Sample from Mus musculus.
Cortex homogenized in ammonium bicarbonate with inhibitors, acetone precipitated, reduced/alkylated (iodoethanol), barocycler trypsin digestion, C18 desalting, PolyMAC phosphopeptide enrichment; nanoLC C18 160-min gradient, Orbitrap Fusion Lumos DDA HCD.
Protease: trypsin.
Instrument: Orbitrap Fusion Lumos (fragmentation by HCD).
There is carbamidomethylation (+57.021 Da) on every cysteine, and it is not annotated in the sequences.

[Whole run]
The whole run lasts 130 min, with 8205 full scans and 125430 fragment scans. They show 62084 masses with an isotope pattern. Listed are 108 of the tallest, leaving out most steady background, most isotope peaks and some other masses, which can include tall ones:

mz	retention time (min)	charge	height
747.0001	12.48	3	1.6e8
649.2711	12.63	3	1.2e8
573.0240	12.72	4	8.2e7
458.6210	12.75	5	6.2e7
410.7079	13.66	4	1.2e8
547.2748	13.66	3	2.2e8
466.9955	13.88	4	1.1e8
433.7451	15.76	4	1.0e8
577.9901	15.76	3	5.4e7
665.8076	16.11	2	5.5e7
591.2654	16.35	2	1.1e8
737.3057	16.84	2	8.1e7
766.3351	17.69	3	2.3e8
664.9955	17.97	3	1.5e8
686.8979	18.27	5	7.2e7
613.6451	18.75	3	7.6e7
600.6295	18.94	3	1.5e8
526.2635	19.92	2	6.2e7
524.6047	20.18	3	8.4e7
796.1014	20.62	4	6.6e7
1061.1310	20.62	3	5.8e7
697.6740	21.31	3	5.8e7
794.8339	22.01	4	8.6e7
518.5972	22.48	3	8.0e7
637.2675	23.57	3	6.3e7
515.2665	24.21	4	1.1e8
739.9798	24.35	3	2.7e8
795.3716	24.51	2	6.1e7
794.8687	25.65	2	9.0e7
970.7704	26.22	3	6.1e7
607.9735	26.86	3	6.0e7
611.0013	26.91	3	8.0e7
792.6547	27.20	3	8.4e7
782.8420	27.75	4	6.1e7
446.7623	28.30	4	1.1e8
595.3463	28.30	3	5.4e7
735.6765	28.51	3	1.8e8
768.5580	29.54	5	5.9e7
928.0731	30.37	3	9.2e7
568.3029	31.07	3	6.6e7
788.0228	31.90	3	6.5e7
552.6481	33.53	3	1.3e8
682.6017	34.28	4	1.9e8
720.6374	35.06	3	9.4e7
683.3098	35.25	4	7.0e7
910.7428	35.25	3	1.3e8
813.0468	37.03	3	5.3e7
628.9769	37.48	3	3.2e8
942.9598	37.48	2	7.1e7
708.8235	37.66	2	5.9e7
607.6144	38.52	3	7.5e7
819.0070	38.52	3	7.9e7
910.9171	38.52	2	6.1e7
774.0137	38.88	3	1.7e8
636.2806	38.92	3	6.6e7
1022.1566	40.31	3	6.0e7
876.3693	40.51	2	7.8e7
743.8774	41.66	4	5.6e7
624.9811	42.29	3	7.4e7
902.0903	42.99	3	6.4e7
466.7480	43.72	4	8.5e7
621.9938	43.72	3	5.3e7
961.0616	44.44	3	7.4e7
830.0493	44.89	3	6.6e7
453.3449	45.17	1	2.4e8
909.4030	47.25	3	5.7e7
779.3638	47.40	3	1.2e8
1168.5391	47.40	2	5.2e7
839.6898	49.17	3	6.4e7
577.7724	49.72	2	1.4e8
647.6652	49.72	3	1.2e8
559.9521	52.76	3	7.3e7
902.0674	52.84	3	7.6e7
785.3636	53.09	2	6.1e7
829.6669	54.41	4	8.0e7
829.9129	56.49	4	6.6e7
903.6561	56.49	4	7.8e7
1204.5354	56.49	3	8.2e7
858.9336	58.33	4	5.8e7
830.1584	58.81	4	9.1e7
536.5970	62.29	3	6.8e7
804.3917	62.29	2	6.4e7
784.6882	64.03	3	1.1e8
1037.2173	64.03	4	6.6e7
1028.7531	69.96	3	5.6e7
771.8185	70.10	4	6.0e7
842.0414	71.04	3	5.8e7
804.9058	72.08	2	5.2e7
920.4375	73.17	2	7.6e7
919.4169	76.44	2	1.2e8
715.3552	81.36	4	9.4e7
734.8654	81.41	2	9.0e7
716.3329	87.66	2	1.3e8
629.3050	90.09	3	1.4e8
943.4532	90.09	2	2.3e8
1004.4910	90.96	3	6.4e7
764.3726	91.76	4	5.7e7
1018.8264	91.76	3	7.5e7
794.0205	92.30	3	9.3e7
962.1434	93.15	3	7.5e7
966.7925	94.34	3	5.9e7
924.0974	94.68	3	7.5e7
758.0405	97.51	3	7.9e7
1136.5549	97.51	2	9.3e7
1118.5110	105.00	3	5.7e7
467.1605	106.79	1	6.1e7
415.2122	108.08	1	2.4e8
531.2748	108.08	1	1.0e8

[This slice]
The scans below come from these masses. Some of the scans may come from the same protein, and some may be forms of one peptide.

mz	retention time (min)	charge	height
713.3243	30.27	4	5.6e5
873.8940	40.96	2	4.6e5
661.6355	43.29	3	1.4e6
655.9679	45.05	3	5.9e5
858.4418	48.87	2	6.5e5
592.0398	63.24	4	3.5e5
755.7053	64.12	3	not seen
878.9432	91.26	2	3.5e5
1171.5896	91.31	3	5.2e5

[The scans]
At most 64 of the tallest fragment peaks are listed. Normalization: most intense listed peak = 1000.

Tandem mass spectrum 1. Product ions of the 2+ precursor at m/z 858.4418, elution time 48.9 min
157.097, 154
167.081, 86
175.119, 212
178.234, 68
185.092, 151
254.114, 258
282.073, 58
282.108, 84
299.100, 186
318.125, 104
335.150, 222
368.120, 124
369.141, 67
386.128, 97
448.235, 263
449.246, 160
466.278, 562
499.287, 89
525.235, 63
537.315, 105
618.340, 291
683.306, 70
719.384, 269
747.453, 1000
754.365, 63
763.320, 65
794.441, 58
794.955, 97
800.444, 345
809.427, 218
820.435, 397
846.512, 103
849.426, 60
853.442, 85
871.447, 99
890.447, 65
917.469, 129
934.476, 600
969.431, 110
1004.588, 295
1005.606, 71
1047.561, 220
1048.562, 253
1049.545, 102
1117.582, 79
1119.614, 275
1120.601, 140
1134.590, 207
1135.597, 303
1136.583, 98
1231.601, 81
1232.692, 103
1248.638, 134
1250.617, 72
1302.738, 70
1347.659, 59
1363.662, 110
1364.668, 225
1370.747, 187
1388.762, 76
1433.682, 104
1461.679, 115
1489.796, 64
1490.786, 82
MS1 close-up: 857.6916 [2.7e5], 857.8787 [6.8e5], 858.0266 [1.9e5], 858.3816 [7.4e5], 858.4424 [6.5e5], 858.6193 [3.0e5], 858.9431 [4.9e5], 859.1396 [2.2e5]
Putative peptide: KTSS(ph)LDSAVPIAPPPR [uncertain] / KTS(ph)SLDSAVPIAPPPR [outside chance] / KT(ph)SSLDSAVPIAPPPR [outside chance]
Source protein: E3 ubiquitin-protein ligase SH3RF1 (Sh3rf1, Q69ZI1)
Matched peaks under the best match:
157.097, 154 (unknown)
167.081, 86 (unknown)
175.119, 212 (y1)
178.234, 68 (unknown)
185.092, 151 (unknown)
254.114, 258 (unknown)
282.073, 58 (unknown)
282.108, 84 (unknown)
299.100, 186 (unknown)
318.125, 104 (unknown)
335.150, 222 (unknown)
368.120, 124 (int SS(ph)L)
369.141, 67 (unknown)
386.128, 97 (unknown)
448.235, 263 (unknown)
449.246, 160 (y4-NH3)
466.278, 562 (y4)
499.287, 89 (b5-H3PO4)
525.235, 63 (b10-NH3²⁺)
537.315, 105 (y5)
618.340, 291 (unknown)
683.306, 70 (unknown)
719.384, 269 (unknown)
747.453, 1000 (y7)
754.365, 63 (unknown)
763.320, 65 (unknown)
794.441, 58 (unknown)
794.955, 97 (unknown)
800.444, 345 (unknown)
809.427, 218 (unknown)
820.435, 397 (unknown)
846.512, 103 (y8)
849.426, 60 (prec-H2O²⁺)
853.442, 85 (unknown)
871.447, 99 (b9-H3PO4)
890.447, 65 (unknown)
917.469, 129 (unknown)
934.476, 600 (unknown)
969.431, 110 (b9)
1004.588, 295 (y10)
1005.606, 71 (unknown)
1047.561, 220 (unknown)
1048.562, 253 (unknown)
1049.545, 102 (unknown)
1117.582, 79 (unknown)
1119.614, 275 (y11)
1120.601, 140 (unknown)
1134.590, 207 (unknown)
1135.597, 303 (unknown)
1136.583, 98 (unknown)
1231.601, 81 (unknown)
1232.692, 103 (y12)
1248.638, 134 (unknown)
1250.617, 72 (b12)
1302.738, 70 (unknown)
1347.659, 59 (b13)
1363.662, 110 (unknown)
1364.668, 225 (unknown)
1370.747, 187 (unknown)
1388.762, 76 (y14-H3PO4)
1433.682, 104 (unknown)
1461.679, 115 (unknown)
1489.796, 64 (y15-H3PO4)
1490.786, 82 (unknown)

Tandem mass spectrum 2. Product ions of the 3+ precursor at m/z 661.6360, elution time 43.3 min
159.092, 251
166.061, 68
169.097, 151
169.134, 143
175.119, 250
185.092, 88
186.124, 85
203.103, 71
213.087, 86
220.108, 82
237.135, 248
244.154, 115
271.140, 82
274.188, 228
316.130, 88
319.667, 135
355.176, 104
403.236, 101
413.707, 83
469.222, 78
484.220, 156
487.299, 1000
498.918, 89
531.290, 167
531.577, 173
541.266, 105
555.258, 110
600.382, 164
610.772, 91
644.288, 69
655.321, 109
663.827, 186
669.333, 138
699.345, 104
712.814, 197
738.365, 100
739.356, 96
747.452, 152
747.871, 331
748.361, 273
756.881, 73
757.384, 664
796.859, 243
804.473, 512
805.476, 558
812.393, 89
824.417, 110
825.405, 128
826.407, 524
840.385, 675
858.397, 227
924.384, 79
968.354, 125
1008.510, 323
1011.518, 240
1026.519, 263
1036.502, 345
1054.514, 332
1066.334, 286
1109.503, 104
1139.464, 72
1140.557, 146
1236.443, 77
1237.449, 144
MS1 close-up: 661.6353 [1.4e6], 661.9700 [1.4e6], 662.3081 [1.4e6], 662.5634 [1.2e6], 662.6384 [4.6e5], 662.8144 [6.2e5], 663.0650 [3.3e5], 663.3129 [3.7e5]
Putative peptide: VHS(ph)DSETDDIGFIPSKR [uncertain] / VHSDS(ph)ETDDIGFIPSKR [outside chance] / VHSDSET(ph)DDIGFIPSKR [outside chance]
Source protein: Disks large homolog 4 (Dlg4, Q62108)
Matched peaks under the best match:
159.092, 251 (unknown)
166.061, 68 (unknown)
169.097, 151 (unknown)
169.134, 143 (unknown)
175.119, 250 (y1)
185.092, 88 (unknown)
186.124, 85 (unknown)
203.103, 71 (unknown)
213.087, 86 (unknown)
220.108, 82 (unknown)
237.135, 248 (b2)
244.154, 115 (y4²⁺)
271.140, 82 (unknown)
274.188, 228 (unknown)
316.130, 88 (unknown)
319.667, 135 (unknown)
355.176, 104 (unknown)
403.236, 101 (unknown)
413.707, 83 (unknown)
469.222, 78 (unknown)
484.220, 156 (unknown)
487.299, 1000 (y4)
498.918, 89 (unknown)
531.290, 167 (unknown)
531.577, 173 (unknown)
541.266, 105 (unknown)
555.258, 110 (unknown)
600.382, 164 (y5)
610.772, 91 (unknown)
644.288, 69 (unknown)
655.321, 109 (unknown)
663.827, 186 (unknown)
669.333, 138 (unknown)
699.345, 104 (unknown)
712.814, 197 (unknown)
738.365, 100 (unknown)
739.356, 96 (unknown)
747.452, 152 (y6)
747.871, 331 (unknown)
748.361, 273 (unknown)
756.881, 73 (unknown)
757.384, 664 (unknown)
796.859, 243 (unknown)
804.473, 512 (y7)
805.476, 558 (unknown)
812.393, 89 (unknown)
824.417, 110 (unknown)
825.405, 128 (unknown)
826.407, 524 (unknown)
840.385, 675 (unknown)
858.397, 227 (unknown)
924.384, 79 (unknown)
968.354, 125 (b9-H3PO4)
1008.510, 323 (unknown)
1011.518, 240 (unknown)
1026.519, 263 (unknown)
1036.502, 345 (unknown)
1054.514, 332 (unknown)
1066.334, 286 (b9)
1109.503, 104 (unknown)
1139.464, 72 (unknown)
1140.557, 146 (unknown)
1236.443, 77 (b11)
1237.449, 144 (unknown)

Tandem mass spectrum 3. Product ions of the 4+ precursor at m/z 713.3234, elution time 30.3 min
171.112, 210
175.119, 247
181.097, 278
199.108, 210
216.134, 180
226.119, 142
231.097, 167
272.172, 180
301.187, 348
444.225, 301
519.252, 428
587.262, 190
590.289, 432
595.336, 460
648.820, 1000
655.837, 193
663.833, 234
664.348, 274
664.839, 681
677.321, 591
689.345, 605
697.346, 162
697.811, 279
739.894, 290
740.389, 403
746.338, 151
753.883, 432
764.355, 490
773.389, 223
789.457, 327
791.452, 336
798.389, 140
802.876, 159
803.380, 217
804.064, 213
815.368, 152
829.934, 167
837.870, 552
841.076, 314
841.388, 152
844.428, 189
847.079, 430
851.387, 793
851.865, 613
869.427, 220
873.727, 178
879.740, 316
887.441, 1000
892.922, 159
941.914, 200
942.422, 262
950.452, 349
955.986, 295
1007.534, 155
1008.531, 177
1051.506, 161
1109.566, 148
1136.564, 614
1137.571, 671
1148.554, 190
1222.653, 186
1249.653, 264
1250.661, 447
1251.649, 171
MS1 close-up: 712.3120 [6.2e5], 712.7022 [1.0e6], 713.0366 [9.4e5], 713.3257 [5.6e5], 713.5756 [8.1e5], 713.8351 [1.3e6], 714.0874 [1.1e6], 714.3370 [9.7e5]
Putative peptide: LREQGT(ph)ESRSST(ph)PLPTVSSSAENTR [outside chance] / LREQGTES(ph)RSST(ph)PLPTVSSSAENTR [outside chance] / LREQGTESRS(ph)ST(ph)PLPTVSSSAENTR [outside chance] / LREQGT(ph)ESRS(ph)STPLPTVSSSAENTR [outside chance]
Source protein: Lamina-associated polypeptide 2, isoforms beta/delta/epsilon/gamma (Tmpo, Q61029), if the peptide is right
Matched peaks under the best match:
171.112, 210 (unknown)
175.119, 247 (y1)
181.097, 278 (unknown)
199.108, 210 (unknown)
216.134, 180 (unknown)
226.119, 142 (unknown)
231.097, 167 (unknown)
272.172, 180 (unknown)
301.187, 348 (unknown)
444.225, 301 (unknown)
519.252, 428 (y4)
587.262, 190 (unknown)
590.289, 432 (y5)
595.336, 460 (unknown)
648.820, 1000 (unknown)
655.837, 193 (unknown)
663.833, 234 (unknown)
664.348, 274 (unknown)
664.839, 681 (unknown)
677.321, 591 (y6)
689.345, 605 (unknown)
697.346, 162 (unknown)
697.811, 279 (b12-H3PO4²⁺)
739.894, 290 (unknown)
740.389, 403 (unknown)
746.338, 151 (y7-H2O)
753.883, 432 (unknown)
764.355, 490 (y7)
773.389, 223 (unknown)
789.457, 327 (unknown)
791.452, 336 (unknown)
798.389, 140 (unknown)
802.876, 159 (b14-H3PO4²⁺)
803.380, 217 (b14-H3PO4²⁺+i)
804.064, 213 (unknown)
815.368, 152 (unknown)
829.934, 167 (unknown)
837.870, 552 (unknown)
841.076, 314 (unknown)
841.388, 152 (unknown)
844.428, 189 (unknown)
847.079, 430 (unknown)
851.387, 793 (y8)
851.865, 613 (b14²⁺)
869.427, 220 (unknown)
873.727, 178 (unknown)
879.740, 316 (unknown)
887.441, 1000 (unknown)
892.922, 159 (unknown)
941.914, 200 (b16-H2O²⁺)
942.422, 262 (b16-H2O²⁺+i)
950.452, 349 (y9)
955.986, 295 (unknown)
1007.534, 155 (unknown)
1008.531, 177 (unknown)
1051.506, 161 (y10)
1109.566, 148 (unknown)
1136.564, 614 (unknown)
1137.571, 671 (unknown)
1148.554, 190 (y11)
1222.653, 186 (unknown)
1249.653, 264 (unknown)
1250.661, 447 (unknown)
1251.649, 171 (unknown)

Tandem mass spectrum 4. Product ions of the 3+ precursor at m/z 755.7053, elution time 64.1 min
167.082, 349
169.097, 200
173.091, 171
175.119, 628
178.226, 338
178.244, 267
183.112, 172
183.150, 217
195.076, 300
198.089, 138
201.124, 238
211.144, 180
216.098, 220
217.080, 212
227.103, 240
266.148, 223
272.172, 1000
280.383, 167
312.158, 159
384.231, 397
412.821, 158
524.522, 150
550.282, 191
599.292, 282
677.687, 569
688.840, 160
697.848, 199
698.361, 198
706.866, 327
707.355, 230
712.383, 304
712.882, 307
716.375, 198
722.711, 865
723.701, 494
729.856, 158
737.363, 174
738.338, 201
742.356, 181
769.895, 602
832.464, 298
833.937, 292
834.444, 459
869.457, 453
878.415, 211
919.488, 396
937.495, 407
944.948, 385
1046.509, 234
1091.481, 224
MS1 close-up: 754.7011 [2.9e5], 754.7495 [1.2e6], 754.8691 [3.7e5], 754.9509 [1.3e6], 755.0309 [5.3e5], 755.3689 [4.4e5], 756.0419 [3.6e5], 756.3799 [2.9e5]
Putative peptide: YS(ph)PVAKDLLGEEDIPREPR at M+1 [probable]
Source protein: Disks large homolog 4 (Dlg4, Q62108)
Matched peaks:
167.082, 349 (unknown)
169.097, 200 (unknown)
173.091, 171 (unknown)
175.119, 628 (y1)
178.226, 338 (unknown)
178.244, 267 (unknown)
183.112, 172 (unknown)
183.150, 217 (unknown)
195.076, 300 (unknown)
198.089, 138 (unknown)
201.124, 238 (unknown)
211.144, 180 (unknown)
216.098, 220 (unknown)
217.080, 212 (unknown)
227.103, 240 (unknown)
266.148, 223 (unknown)
272.172, 1000 (y2)
280.383, 167 (unknown)
312.158, 159 (unknown)
384.231, 397 (y6²⁺)
412.821, 158 (unknown)
524.522, 150 (unknown)
550.282, 191 (unknown)
599.292, 282 (y10²⁺)
677.687, 569 (unknown)
688.840, 160 (unknown)
697.848, 199 (unknown)
698.361, 198 (unknown)
706.866, 327 (unknown)
707.355, 230 (unknown)
712.383, 304 (y12²⁺)
712.882, 307 (y12²⁺+i)
716.375, 198 (unknown)
722.711, 865 (prec-H3PO4³⁺)
723.701, 494 (unknown)
729.856, 158 (unknown)
737.363, 174 (unknown)
738.338, 201 (unknown)
742.356, 181 (unknown)
769.895, 602 (y13²⁺)
832.464, 298 (unknown)
833.937, 292 (y14²⁺)
834.444, 459 (y14²⁺+i)
869.457, 453 (y15²⁺)
878.415, 211 (unknown)
919.488, 396 (unknown)
937.495, 407 (unknown)
944.948, 385 (unknown)
1046.509, 234 (unknown)
1091.481, 224 (unknown)

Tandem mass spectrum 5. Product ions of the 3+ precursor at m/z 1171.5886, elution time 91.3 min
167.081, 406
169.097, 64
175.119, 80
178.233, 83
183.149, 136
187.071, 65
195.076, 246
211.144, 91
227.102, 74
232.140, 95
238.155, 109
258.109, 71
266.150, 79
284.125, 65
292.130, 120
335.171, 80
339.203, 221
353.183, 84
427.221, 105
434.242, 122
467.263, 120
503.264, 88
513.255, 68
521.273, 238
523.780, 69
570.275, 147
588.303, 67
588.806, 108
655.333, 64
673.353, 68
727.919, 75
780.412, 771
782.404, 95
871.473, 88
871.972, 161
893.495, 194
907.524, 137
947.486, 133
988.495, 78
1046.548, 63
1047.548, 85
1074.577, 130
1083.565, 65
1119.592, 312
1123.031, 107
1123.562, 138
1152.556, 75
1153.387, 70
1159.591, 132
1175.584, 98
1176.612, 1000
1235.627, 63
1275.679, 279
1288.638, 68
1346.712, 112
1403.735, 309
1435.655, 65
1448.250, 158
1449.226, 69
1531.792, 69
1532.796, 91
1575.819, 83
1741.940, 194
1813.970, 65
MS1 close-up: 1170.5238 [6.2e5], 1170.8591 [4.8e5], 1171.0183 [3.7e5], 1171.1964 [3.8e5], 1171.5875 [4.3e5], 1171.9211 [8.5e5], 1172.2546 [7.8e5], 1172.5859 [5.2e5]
Putative peptide: VS(ph)PPASPTLDVELGAGEAPLQGAVGPELPLGGSHGR [favoured] / VSPPAS(ph)PTLDVELGAGEAPLQGAVGPELPLGGSHGR [outside chance]
Source protein: E3 ubiquitin-protein ligase SH3RF1 (Sh3rf1, Q69ZI1)
Matched peaks under the best match:
167.081, 406 (unknown)
169.097, 64 (b2-H3PO4)
175.119, 80 (y1)
178.233, 83 (unknown)
183.149, 136 (int PL-CO)
187.071, 65 (int GE)
195.076, 246 (unknown)
211.144, 91 (int PL)
227.102, 74 (int PE)
232.140, 95 (y2)
238.155, 109 (unknown)
258.109, 71 (int AGE)
266.150, 79 (b3-H3PO4)
284.125, 65 (int GPE)
292.130, 120 (unknown)
335.171, 80 (unknown)
339.203, 221 (int PLQ)
353.183, 84 (int PPAS)
427.221, 105 (int PTLD)
434.242, 122 (b5-H3PO4)
467.263, 120 (int PLQGA)
503.264, 88 (y10-NH3²⁺)
513.255, 68 (y5)
521.273, 238 (b6-H3PO4)
523.780, 69 (unknown)
570.275, 147 (y6)
588.303, 67 (unknown)
588.806, 108 (y12²⁺)
655.333, 64 (int PTLDVE)
673.353, 68 (unknown)
727.919, 75 (unknown)
780.412, 771 (y8)
782.404, 95 (unknown)
871.473, 88 (y18²⁺)
871.972, 161 (y18²⁺+i)
893.495, 194 (y9)
907.524, 137 (unknown)
947.486, 133 (b10-H3PO4)
988.495, 78 (unknown)
1046.548, 63 (b11-H3PO4)
1047.548, 85 (unknown)
1074.577, 130 (unknown)
1083.565, 65 (unknown)
1119.592, 312 (y11)
1123.031, 107 (unknown)
1123.562, 138 (unknown)
1152.556, 75 (unknown)
1153.387, 70 (unknown)
1159.591, 132 (y12-NH3)
1175.584, 98 (b12-H3PO4)
1176.612, 1000 (y12)
1235.627, 63 (unknown)
1275.679, 279 (y13)
1288.638, 68 (unknown)
1346.712, 112 (y14)
1403.735, 309 (y15)
1435.655, 65 (unknown)
1448.250, 158 (unknown)
1449.226, 69 (unknown)
1531.792, 69 (y16)
1532.796, 91 (y16+i)
1575.819, 83 (unknown)
1741.940, 194 (y18)
1813.970, 65 (unknown)

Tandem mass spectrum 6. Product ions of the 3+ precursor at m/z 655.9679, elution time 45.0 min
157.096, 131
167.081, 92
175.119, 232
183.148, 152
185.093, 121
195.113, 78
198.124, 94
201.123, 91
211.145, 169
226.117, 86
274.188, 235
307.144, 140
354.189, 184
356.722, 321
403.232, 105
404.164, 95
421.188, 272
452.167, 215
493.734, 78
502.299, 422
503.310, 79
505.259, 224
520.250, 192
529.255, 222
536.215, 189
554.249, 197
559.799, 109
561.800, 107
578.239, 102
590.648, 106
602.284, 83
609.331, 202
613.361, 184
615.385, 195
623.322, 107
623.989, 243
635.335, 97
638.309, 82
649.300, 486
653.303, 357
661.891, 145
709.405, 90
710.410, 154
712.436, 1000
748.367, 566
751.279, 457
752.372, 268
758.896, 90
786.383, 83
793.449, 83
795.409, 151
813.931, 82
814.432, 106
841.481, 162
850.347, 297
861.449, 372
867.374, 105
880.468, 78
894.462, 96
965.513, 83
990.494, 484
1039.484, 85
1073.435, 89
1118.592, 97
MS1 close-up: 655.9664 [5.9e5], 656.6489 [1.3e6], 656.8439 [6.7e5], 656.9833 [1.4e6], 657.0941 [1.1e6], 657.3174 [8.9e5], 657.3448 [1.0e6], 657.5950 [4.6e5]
Putative peptide: IVNGSGWVS(ph)Y(ph)QLLDVR [uncertain] / IVNGS(ph)GWVS(ph)YQLLDVR [uncertain] / IVNGS(ph)GWVSY(ph)QLLDVR [outside chance]
Source protein: Intercellular adhesion molecule 4 (Icam4, Q9ERM2)
Matched peaks under the best match:
157.096, 131 (unknown)
167.081, 92 (unknown)
175.119, 232 (y1)
183.148, 152 (unknown)
185.093, 121 (unknown)
195.113, 78 (y3²⁺)
198.124, 94 (unknown)
201.123, 91 (unknown)
211.145, 169 (unknown)
226.117, 86 (unknown)
274.188, 235 (y2)
307.144, 140 (unknown)
354.189, 184 (unknown)
356.722, 321 (unknown)
403.232, 105 (unknown)
404.164, 95 (unknown)
421.188, 272 (unknown)
452.167, 215 (unknown)
493.734, 78 (y7²⁺)
502.299, 422 (y4)
503.310, 79 (unknown)
505.259, 224 (unknown)
520.250, 192 (unknown)
529.255, 222 (unknown)
536.215, 189 (unknown)
554.249, 197 (unknown)
559.799, 109 (unknown)
561.800, 107 (unknown)
578.239, 102 (unknown)
590.648, 106 (unknown)
602.284, 83 (unknown)
609.331, 202 (unknown)
613.361, 184 (unknown)
615.385, 195 (y5)
623.322, 107 (unknown)
623.989, 243 (unknown)
635.335, 97 (unknown)
638.309, 82 (unknown)
649.300, 486 (unknown)
653.303, 357 (unknown)
661.891, 145 (unknown)
709.405, 90 (unknown)
710.410, 154 (unknown)
712.436, 1000 (unknown)
748.367, 566 (unknown)
751.279, 457 (unknown)
752.372, 268 (unknown)
758.896, 90 (unknown)
786.383, 83 (unknown)
793.449, 83 (unknown)
795.409, 151 (b8-H2O)
813.931, 82 (unknown)
814.432, 106 (unknown)
841.481, 162 (unknown)
850.347, 297 (unknown)
861.449, 372 (unknown)
867.374, 105 (unknown)
880.468, 78 (unknown)
894.462, 96 (unknown)
965.513, 83 (unknown)
990.494, 484 (unknown)
1039.484, 85 (unknown)
1073.435, 89 (unknown)
1118.592, 97 (unknown)

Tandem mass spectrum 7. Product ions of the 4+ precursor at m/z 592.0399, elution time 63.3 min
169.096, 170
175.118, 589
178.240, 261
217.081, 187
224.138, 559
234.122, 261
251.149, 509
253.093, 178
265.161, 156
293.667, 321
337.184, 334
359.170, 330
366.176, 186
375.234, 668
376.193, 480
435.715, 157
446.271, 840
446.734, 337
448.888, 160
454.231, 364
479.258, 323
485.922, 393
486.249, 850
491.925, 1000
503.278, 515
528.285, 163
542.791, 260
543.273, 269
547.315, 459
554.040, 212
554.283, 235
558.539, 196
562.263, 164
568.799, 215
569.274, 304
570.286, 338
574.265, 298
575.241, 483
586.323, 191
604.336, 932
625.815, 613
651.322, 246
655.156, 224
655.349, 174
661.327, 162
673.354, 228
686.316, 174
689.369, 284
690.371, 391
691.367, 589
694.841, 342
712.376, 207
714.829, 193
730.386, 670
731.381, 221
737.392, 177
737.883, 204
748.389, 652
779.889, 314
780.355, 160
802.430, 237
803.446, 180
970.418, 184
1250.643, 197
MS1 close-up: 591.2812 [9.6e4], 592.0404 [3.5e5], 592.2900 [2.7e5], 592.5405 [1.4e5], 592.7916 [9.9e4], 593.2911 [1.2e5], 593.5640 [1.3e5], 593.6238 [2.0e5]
Putative peptide: IHDLREQLMNSS(ph)LGSGTASLR [uncertain] / IHDLREQLMNS(ph)SLGSGTASLR [outside chance]
Source protein: Disks large homolog 4 (Dlg4, Q62108)
Matched peaks under the best match:
169.096, 170 (unknown)
175.118, 589 (y1)
178.240, 261 (unknown)
217.081, 187 (unknown)
224.138, 559 (unknown)
234.122, 261 (unknown)
251.149, 509 (b2)
253.093, 178 (int HD)
265.161, 156 (y5-H2O²⁺)
293.667, 321 (y6-H2O²⁺)
337.184, 334 (y7-H2O²⁺)
359.170, 330 (unknown)
366.176, 186 (b3)
375.234, 668 (y3)
376.193, 480 (unknown)
435.715, 157 (unknown)
446.271, 840 (y4)
446.734, 337 (b7²⁺)
448.888, 160 (unknown)
454.231, 364 (unknown)
479.258, 323 (b4)
485.922, 393 (unknown)
486.249, 850 (unknown)
491.925, 1000 (unknown)
503.278, 515 (b8²⁺)
528.285, 163 (unknown)
542.791, 260 (unknown)
543.273, 269 (unknown)
547.315, 459 (y5)
554.040, 212 (unknown)
554.283, 235 (unknown)
558.539, 196 (unknown)
562.263, 164 (unknown)
568.799, 215 (b9²⁺)
569.274, 304 (unknown)
570.286, 338 (unknown)
574.265, 298 (unknown)
575.241, 483 (unknown)
586.323, 191 (y6-H2O)
604.336, 932 (y6)
625.815, 613 (b10²⁺)
651.322, 246 (unknown)
655.156, 224 (unknown)
655.349, 174 (unknown)
661.327, 162 (unknown)
673.354, 228 (y7-H2O)
686.316, 174 (unknown)
689.369, 284 (unknown)
690.371, 391 (unknown)
691.367, 589 (y7)
694.841, 342 (unknown)
712.376, 207 (unknown)
714.829, 193 (unknown)
730.386, 670 (y8-H2O)
731.381, 221 (y8-NH3)
737.392, 177 (unknown)
737.883, 204 (unknown)
748.389, 652 (y8)
779.889, 314 (unknown)
780.355, 160 (unknown)
802.430, 237 (unknown)
803.446, 180 (unknown)
970.418, 184 (unknown)
1250.643, 197 (b10)

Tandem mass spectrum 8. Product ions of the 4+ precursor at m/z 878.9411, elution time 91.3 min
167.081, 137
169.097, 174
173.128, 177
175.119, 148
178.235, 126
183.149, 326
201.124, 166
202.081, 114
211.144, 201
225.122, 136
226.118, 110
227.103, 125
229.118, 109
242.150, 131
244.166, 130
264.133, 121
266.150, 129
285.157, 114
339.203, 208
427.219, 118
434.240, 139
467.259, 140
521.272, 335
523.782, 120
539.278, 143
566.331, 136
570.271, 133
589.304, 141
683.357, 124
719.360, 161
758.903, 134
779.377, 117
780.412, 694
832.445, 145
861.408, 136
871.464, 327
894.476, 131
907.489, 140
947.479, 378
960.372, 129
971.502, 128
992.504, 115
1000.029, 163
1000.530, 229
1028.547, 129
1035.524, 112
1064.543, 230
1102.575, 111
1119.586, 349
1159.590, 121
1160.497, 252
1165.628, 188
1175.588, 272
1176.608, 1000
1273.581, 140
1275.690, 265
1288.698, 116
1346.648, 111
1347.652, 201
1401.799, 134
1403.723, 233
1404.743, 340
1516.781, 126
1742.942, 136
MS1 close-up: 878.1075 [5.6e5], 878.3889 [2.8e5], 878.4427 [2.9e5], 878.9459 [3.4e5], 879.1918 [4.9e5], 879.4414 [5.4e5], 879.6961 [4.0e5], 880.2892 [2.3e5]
Putative peptide: VS(ph)PPASPTLDVELGAGEAPLQGAVGPELPLGGSHGR [probable] / VSPPAS(ph)PTLDVELGAGEAPLQGAVGPELPLGGSHGR [outside chance]
Source protein: E3 ubiquitin-protein ligase SH3RF1 (Sh3rf1, Q69ZI1)
Matched peaks under the best match:
167.081, 137 (unknown)
169.097, 174 (b2-H3PO4)
173.128, 177 (unknown)
175.119, 148 (y1)
178.235, 126 (unknown)
183.149, 326 (int PL-CO)
201.124, 166 (int LD-CO)
202.081, 114 (int GGS)
211.144, 201 (int PL)
225.122, 136 (unknown)
226.118, 110 (unknown)
227.103, 125 (int PE)
229.118, 109 (int LD)
242.150, 131 (int LQ)
244.166, 130 (unknown)
264.133, 121 (unknown)
266.150, 129 (b3-H3PO4)
285.157, 114 (int GAVG)
339.203, 208 (int PLQ)
427.219, 118 (int PTLD)
434.240, 139 (b5-H3PO4)
467.259, 140 (int PLQGA)
521.272, 335 (b6-H3PO4)
523.782, 120 (unknown)
539.278, 143 (unknown)
566.331, 136 (int PLQGAV)
570.271, 133 (y6)
589.304, 141 (unknown)
683.357, 124 (y7)
719.360, 161 (b8-H3PO4)
758.903, 134 (unknown)
779.377, 117 (unknown)
780.412, 694 (y8)
832.445, 145 (b9-H3PO4)
861.408, 136 (unknown)
871.464, 327 (y18²⁺)
894.476, 131 (unknown)
907.489, 140 (unknown)
947.479, 378 (b10-H3PO4)
960.372, 129 (unknown)
971.502, 128 (y20²⁺)
992.504, 115 (unknown)
1000.029, 163 (y21²⁺)
1000.530, 229 (y21²⁺+i)
1028.547, 129 (unknown)
1035.524, 112 (y22²⁺)
1064.543, 230 (unknown)
1102.575, 111 (y11-NH3)
1119.586, 349 (y11)
1159.590, 121 (y12-NH3)
1160.497, 252 (unknown)
1165.628, 188 (unknown)
1175.588, 272 (b12-H3PO4)
1176.608, 1000 (y12)
1273.581, 140 (b12)
1275.690, 265 (y13)
1288.698, 116 (b13-H3PO4)
1346.648, 111 (unknown)
1347.652, 201 (unknown)
1401.799, 134 (unknown)
1403.723, 233 (y15)
1404.743, 340 (unknown)
1516.781, 126 (unknown)
1742.942, 136 (unknown)

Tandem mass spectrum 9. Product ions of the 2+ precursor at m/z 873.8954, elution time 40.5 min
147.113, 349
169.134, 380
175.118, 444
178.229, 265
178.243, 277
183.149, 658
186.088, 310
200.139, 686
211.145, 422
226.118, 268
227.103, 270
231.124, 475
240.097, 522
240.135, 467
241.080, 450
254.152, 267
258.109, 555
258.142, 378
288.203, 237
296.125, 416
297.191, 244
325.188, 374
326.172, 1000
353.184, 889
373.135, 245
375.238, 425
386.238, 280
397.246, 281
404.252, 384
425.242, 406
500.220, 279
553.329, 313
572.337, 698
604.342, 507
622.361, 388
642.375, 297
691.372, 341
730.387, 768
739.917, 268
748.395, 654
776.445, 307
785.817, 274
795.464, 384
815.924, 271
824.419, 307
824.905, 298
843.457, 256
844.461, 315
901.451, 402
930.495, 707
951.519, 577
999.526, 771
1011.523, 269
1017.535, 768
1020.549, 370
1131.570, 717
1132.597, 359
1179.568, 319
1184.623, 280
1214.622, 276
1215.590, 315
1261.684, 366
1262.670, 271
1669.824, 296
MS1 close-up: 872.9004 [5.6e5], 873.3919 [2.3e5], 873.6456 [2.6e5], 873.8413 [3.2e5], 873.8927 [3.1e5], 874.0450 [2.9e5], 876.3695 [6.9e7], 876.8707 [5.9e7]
Putative peptide: EQLM(ox)NSS(ph)LGSGTASLR [probable] / EQLM(ox)NS(ph)SLGSGTASLR [outside chance]
Source protein: Disks large homolog 4 (Dlg4, Q62108)
Matched peaks under the best match:
147.113, 349 (unknown)
169.134, 380 (unknown)
175.118, 444 (y1)
178.229, 265 (unknown)
178.243, 277 (unknown)
183.149, 658 (unknown)
186.088, 310 (unknown)
200.139, 686 (unknown)
211.145, 422 (unknown)
226.118, 268 (unknown)
227.103, 270 (unknown)
231.124, 475 (unknown)
240.097, 522 (b2-H2O)
240.135, 467 (unknown)
241.080, 450 (b2-NH3)
254.152, 267 (unknown)
258.109, 555 (b2)
258.142, 378 (unknown)
288.203, 237 (y2)
296.125, 416 (unknown)
297.191, 244 (unknown)
325.188, 374 (unknown)
326.172, 1000 (unknown)
353.184, 889 (b3-H2O)
373.135, 245 (unknown)
375.238, 425 (y3)
386.238, 280 (unknown)
397.246, 281 (unknown)
404.252, 384 (unknown)
425.242, 406 (unknown)
500.220, 279 (b4-H2O)
553.329, 313 (unknown)
572.337, 698 (unknown)
604.342, 507 (y6)
622.361, 388 (unknown)
642.375, 297 (unknown)
691.372, 341 (y7)
730.387, 768 (y8-H2O)
739.917, 268 (unknown)
748.395, 654 (y8)
776.445, 307 (unknown)
785.817, 274 (unknown)
795.464, 384 (unknown)
815.924, 271 (unknown)
824.419, 307 (unknown)
824.905, 298 (prec-H3PO4²⁺)
843.457, 256 (unknown)
844.461, 315 (y9-NH3)
901.451, 402 (unknown)
930.495, 707 (y10-H3PO4)
951.519, 577 (unknown)
999.526, 771 (unknown)
1011.523, 269 (unknown)
1017.535, 768 (y11-H3PO4)
1020.549, 370 (unknown)
1131.570, 717 (y12-H3PO4)
1132.597, 359 (unknown)
1179.568, 319 (unknown)
1184.623, 280 (unknown)
1214.622, 276 (unknown)
1215.590, 315 (unknown)
1261.684, 366 (unknown)
1262.670, 271 (unknown)
1669.824, 296 (unknown)

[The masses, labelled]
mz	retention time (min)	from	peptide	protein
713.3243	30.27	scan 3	LREQGT(ph)ESRSST(ph)PLPTVSSSAENTR (only a guess)	Tmpo, if the peptide is right
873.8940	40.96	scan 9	EQLM(ox)NSS(ph)LGSGTASLR (site uncertain)	Dlg4
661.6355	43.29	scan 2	VHS(ph)DSETDDIGFIPSKR (site uncertain)	Dlg4
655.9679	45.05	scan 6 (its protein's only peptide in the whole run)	IVNGSGWVS(ph)Y(ph)QLLDVR (site uncertain)	Icam4 (rests on one peptide)
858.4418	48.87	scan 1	KTSS(ph)LDSAVPIAPPPR (site uncertain)	Sh3rf1
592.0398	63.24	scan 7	IHDLREQLMNSS(ph)LGSGTASLR (site uncertain)	Dlg4
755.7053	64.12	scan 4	YS(ph)PVAKDLLGEEDIPREPR at M+1	Dlg4
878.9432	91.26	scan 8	VS(ph)PPASPTLDVELGAGEAPLQGAVGPELPLGGSHGR (site uncertain)	Sh3rf1
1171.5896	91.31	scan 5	VS(ph)PPASPTLDVELGAGEAPLQGAVGPELPLGGSHGR (site uncertain)	Sh3rf1

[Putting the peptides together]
- Scans 1, 5 and 8: 2 peptides of E3 ubiquitin-protein ligase SH3RF1 (Sh3rf1, Q69ZI1). These scans cover residues 740-775 and 802-817 of its 892 residues.
- Scans 2, 4, 7 and 9: 4 peptides of Disks large homolog 4 (Dlg4, Q62108). These scans cover residues 294-312, 404-424 and 476-492 of its 724 residues.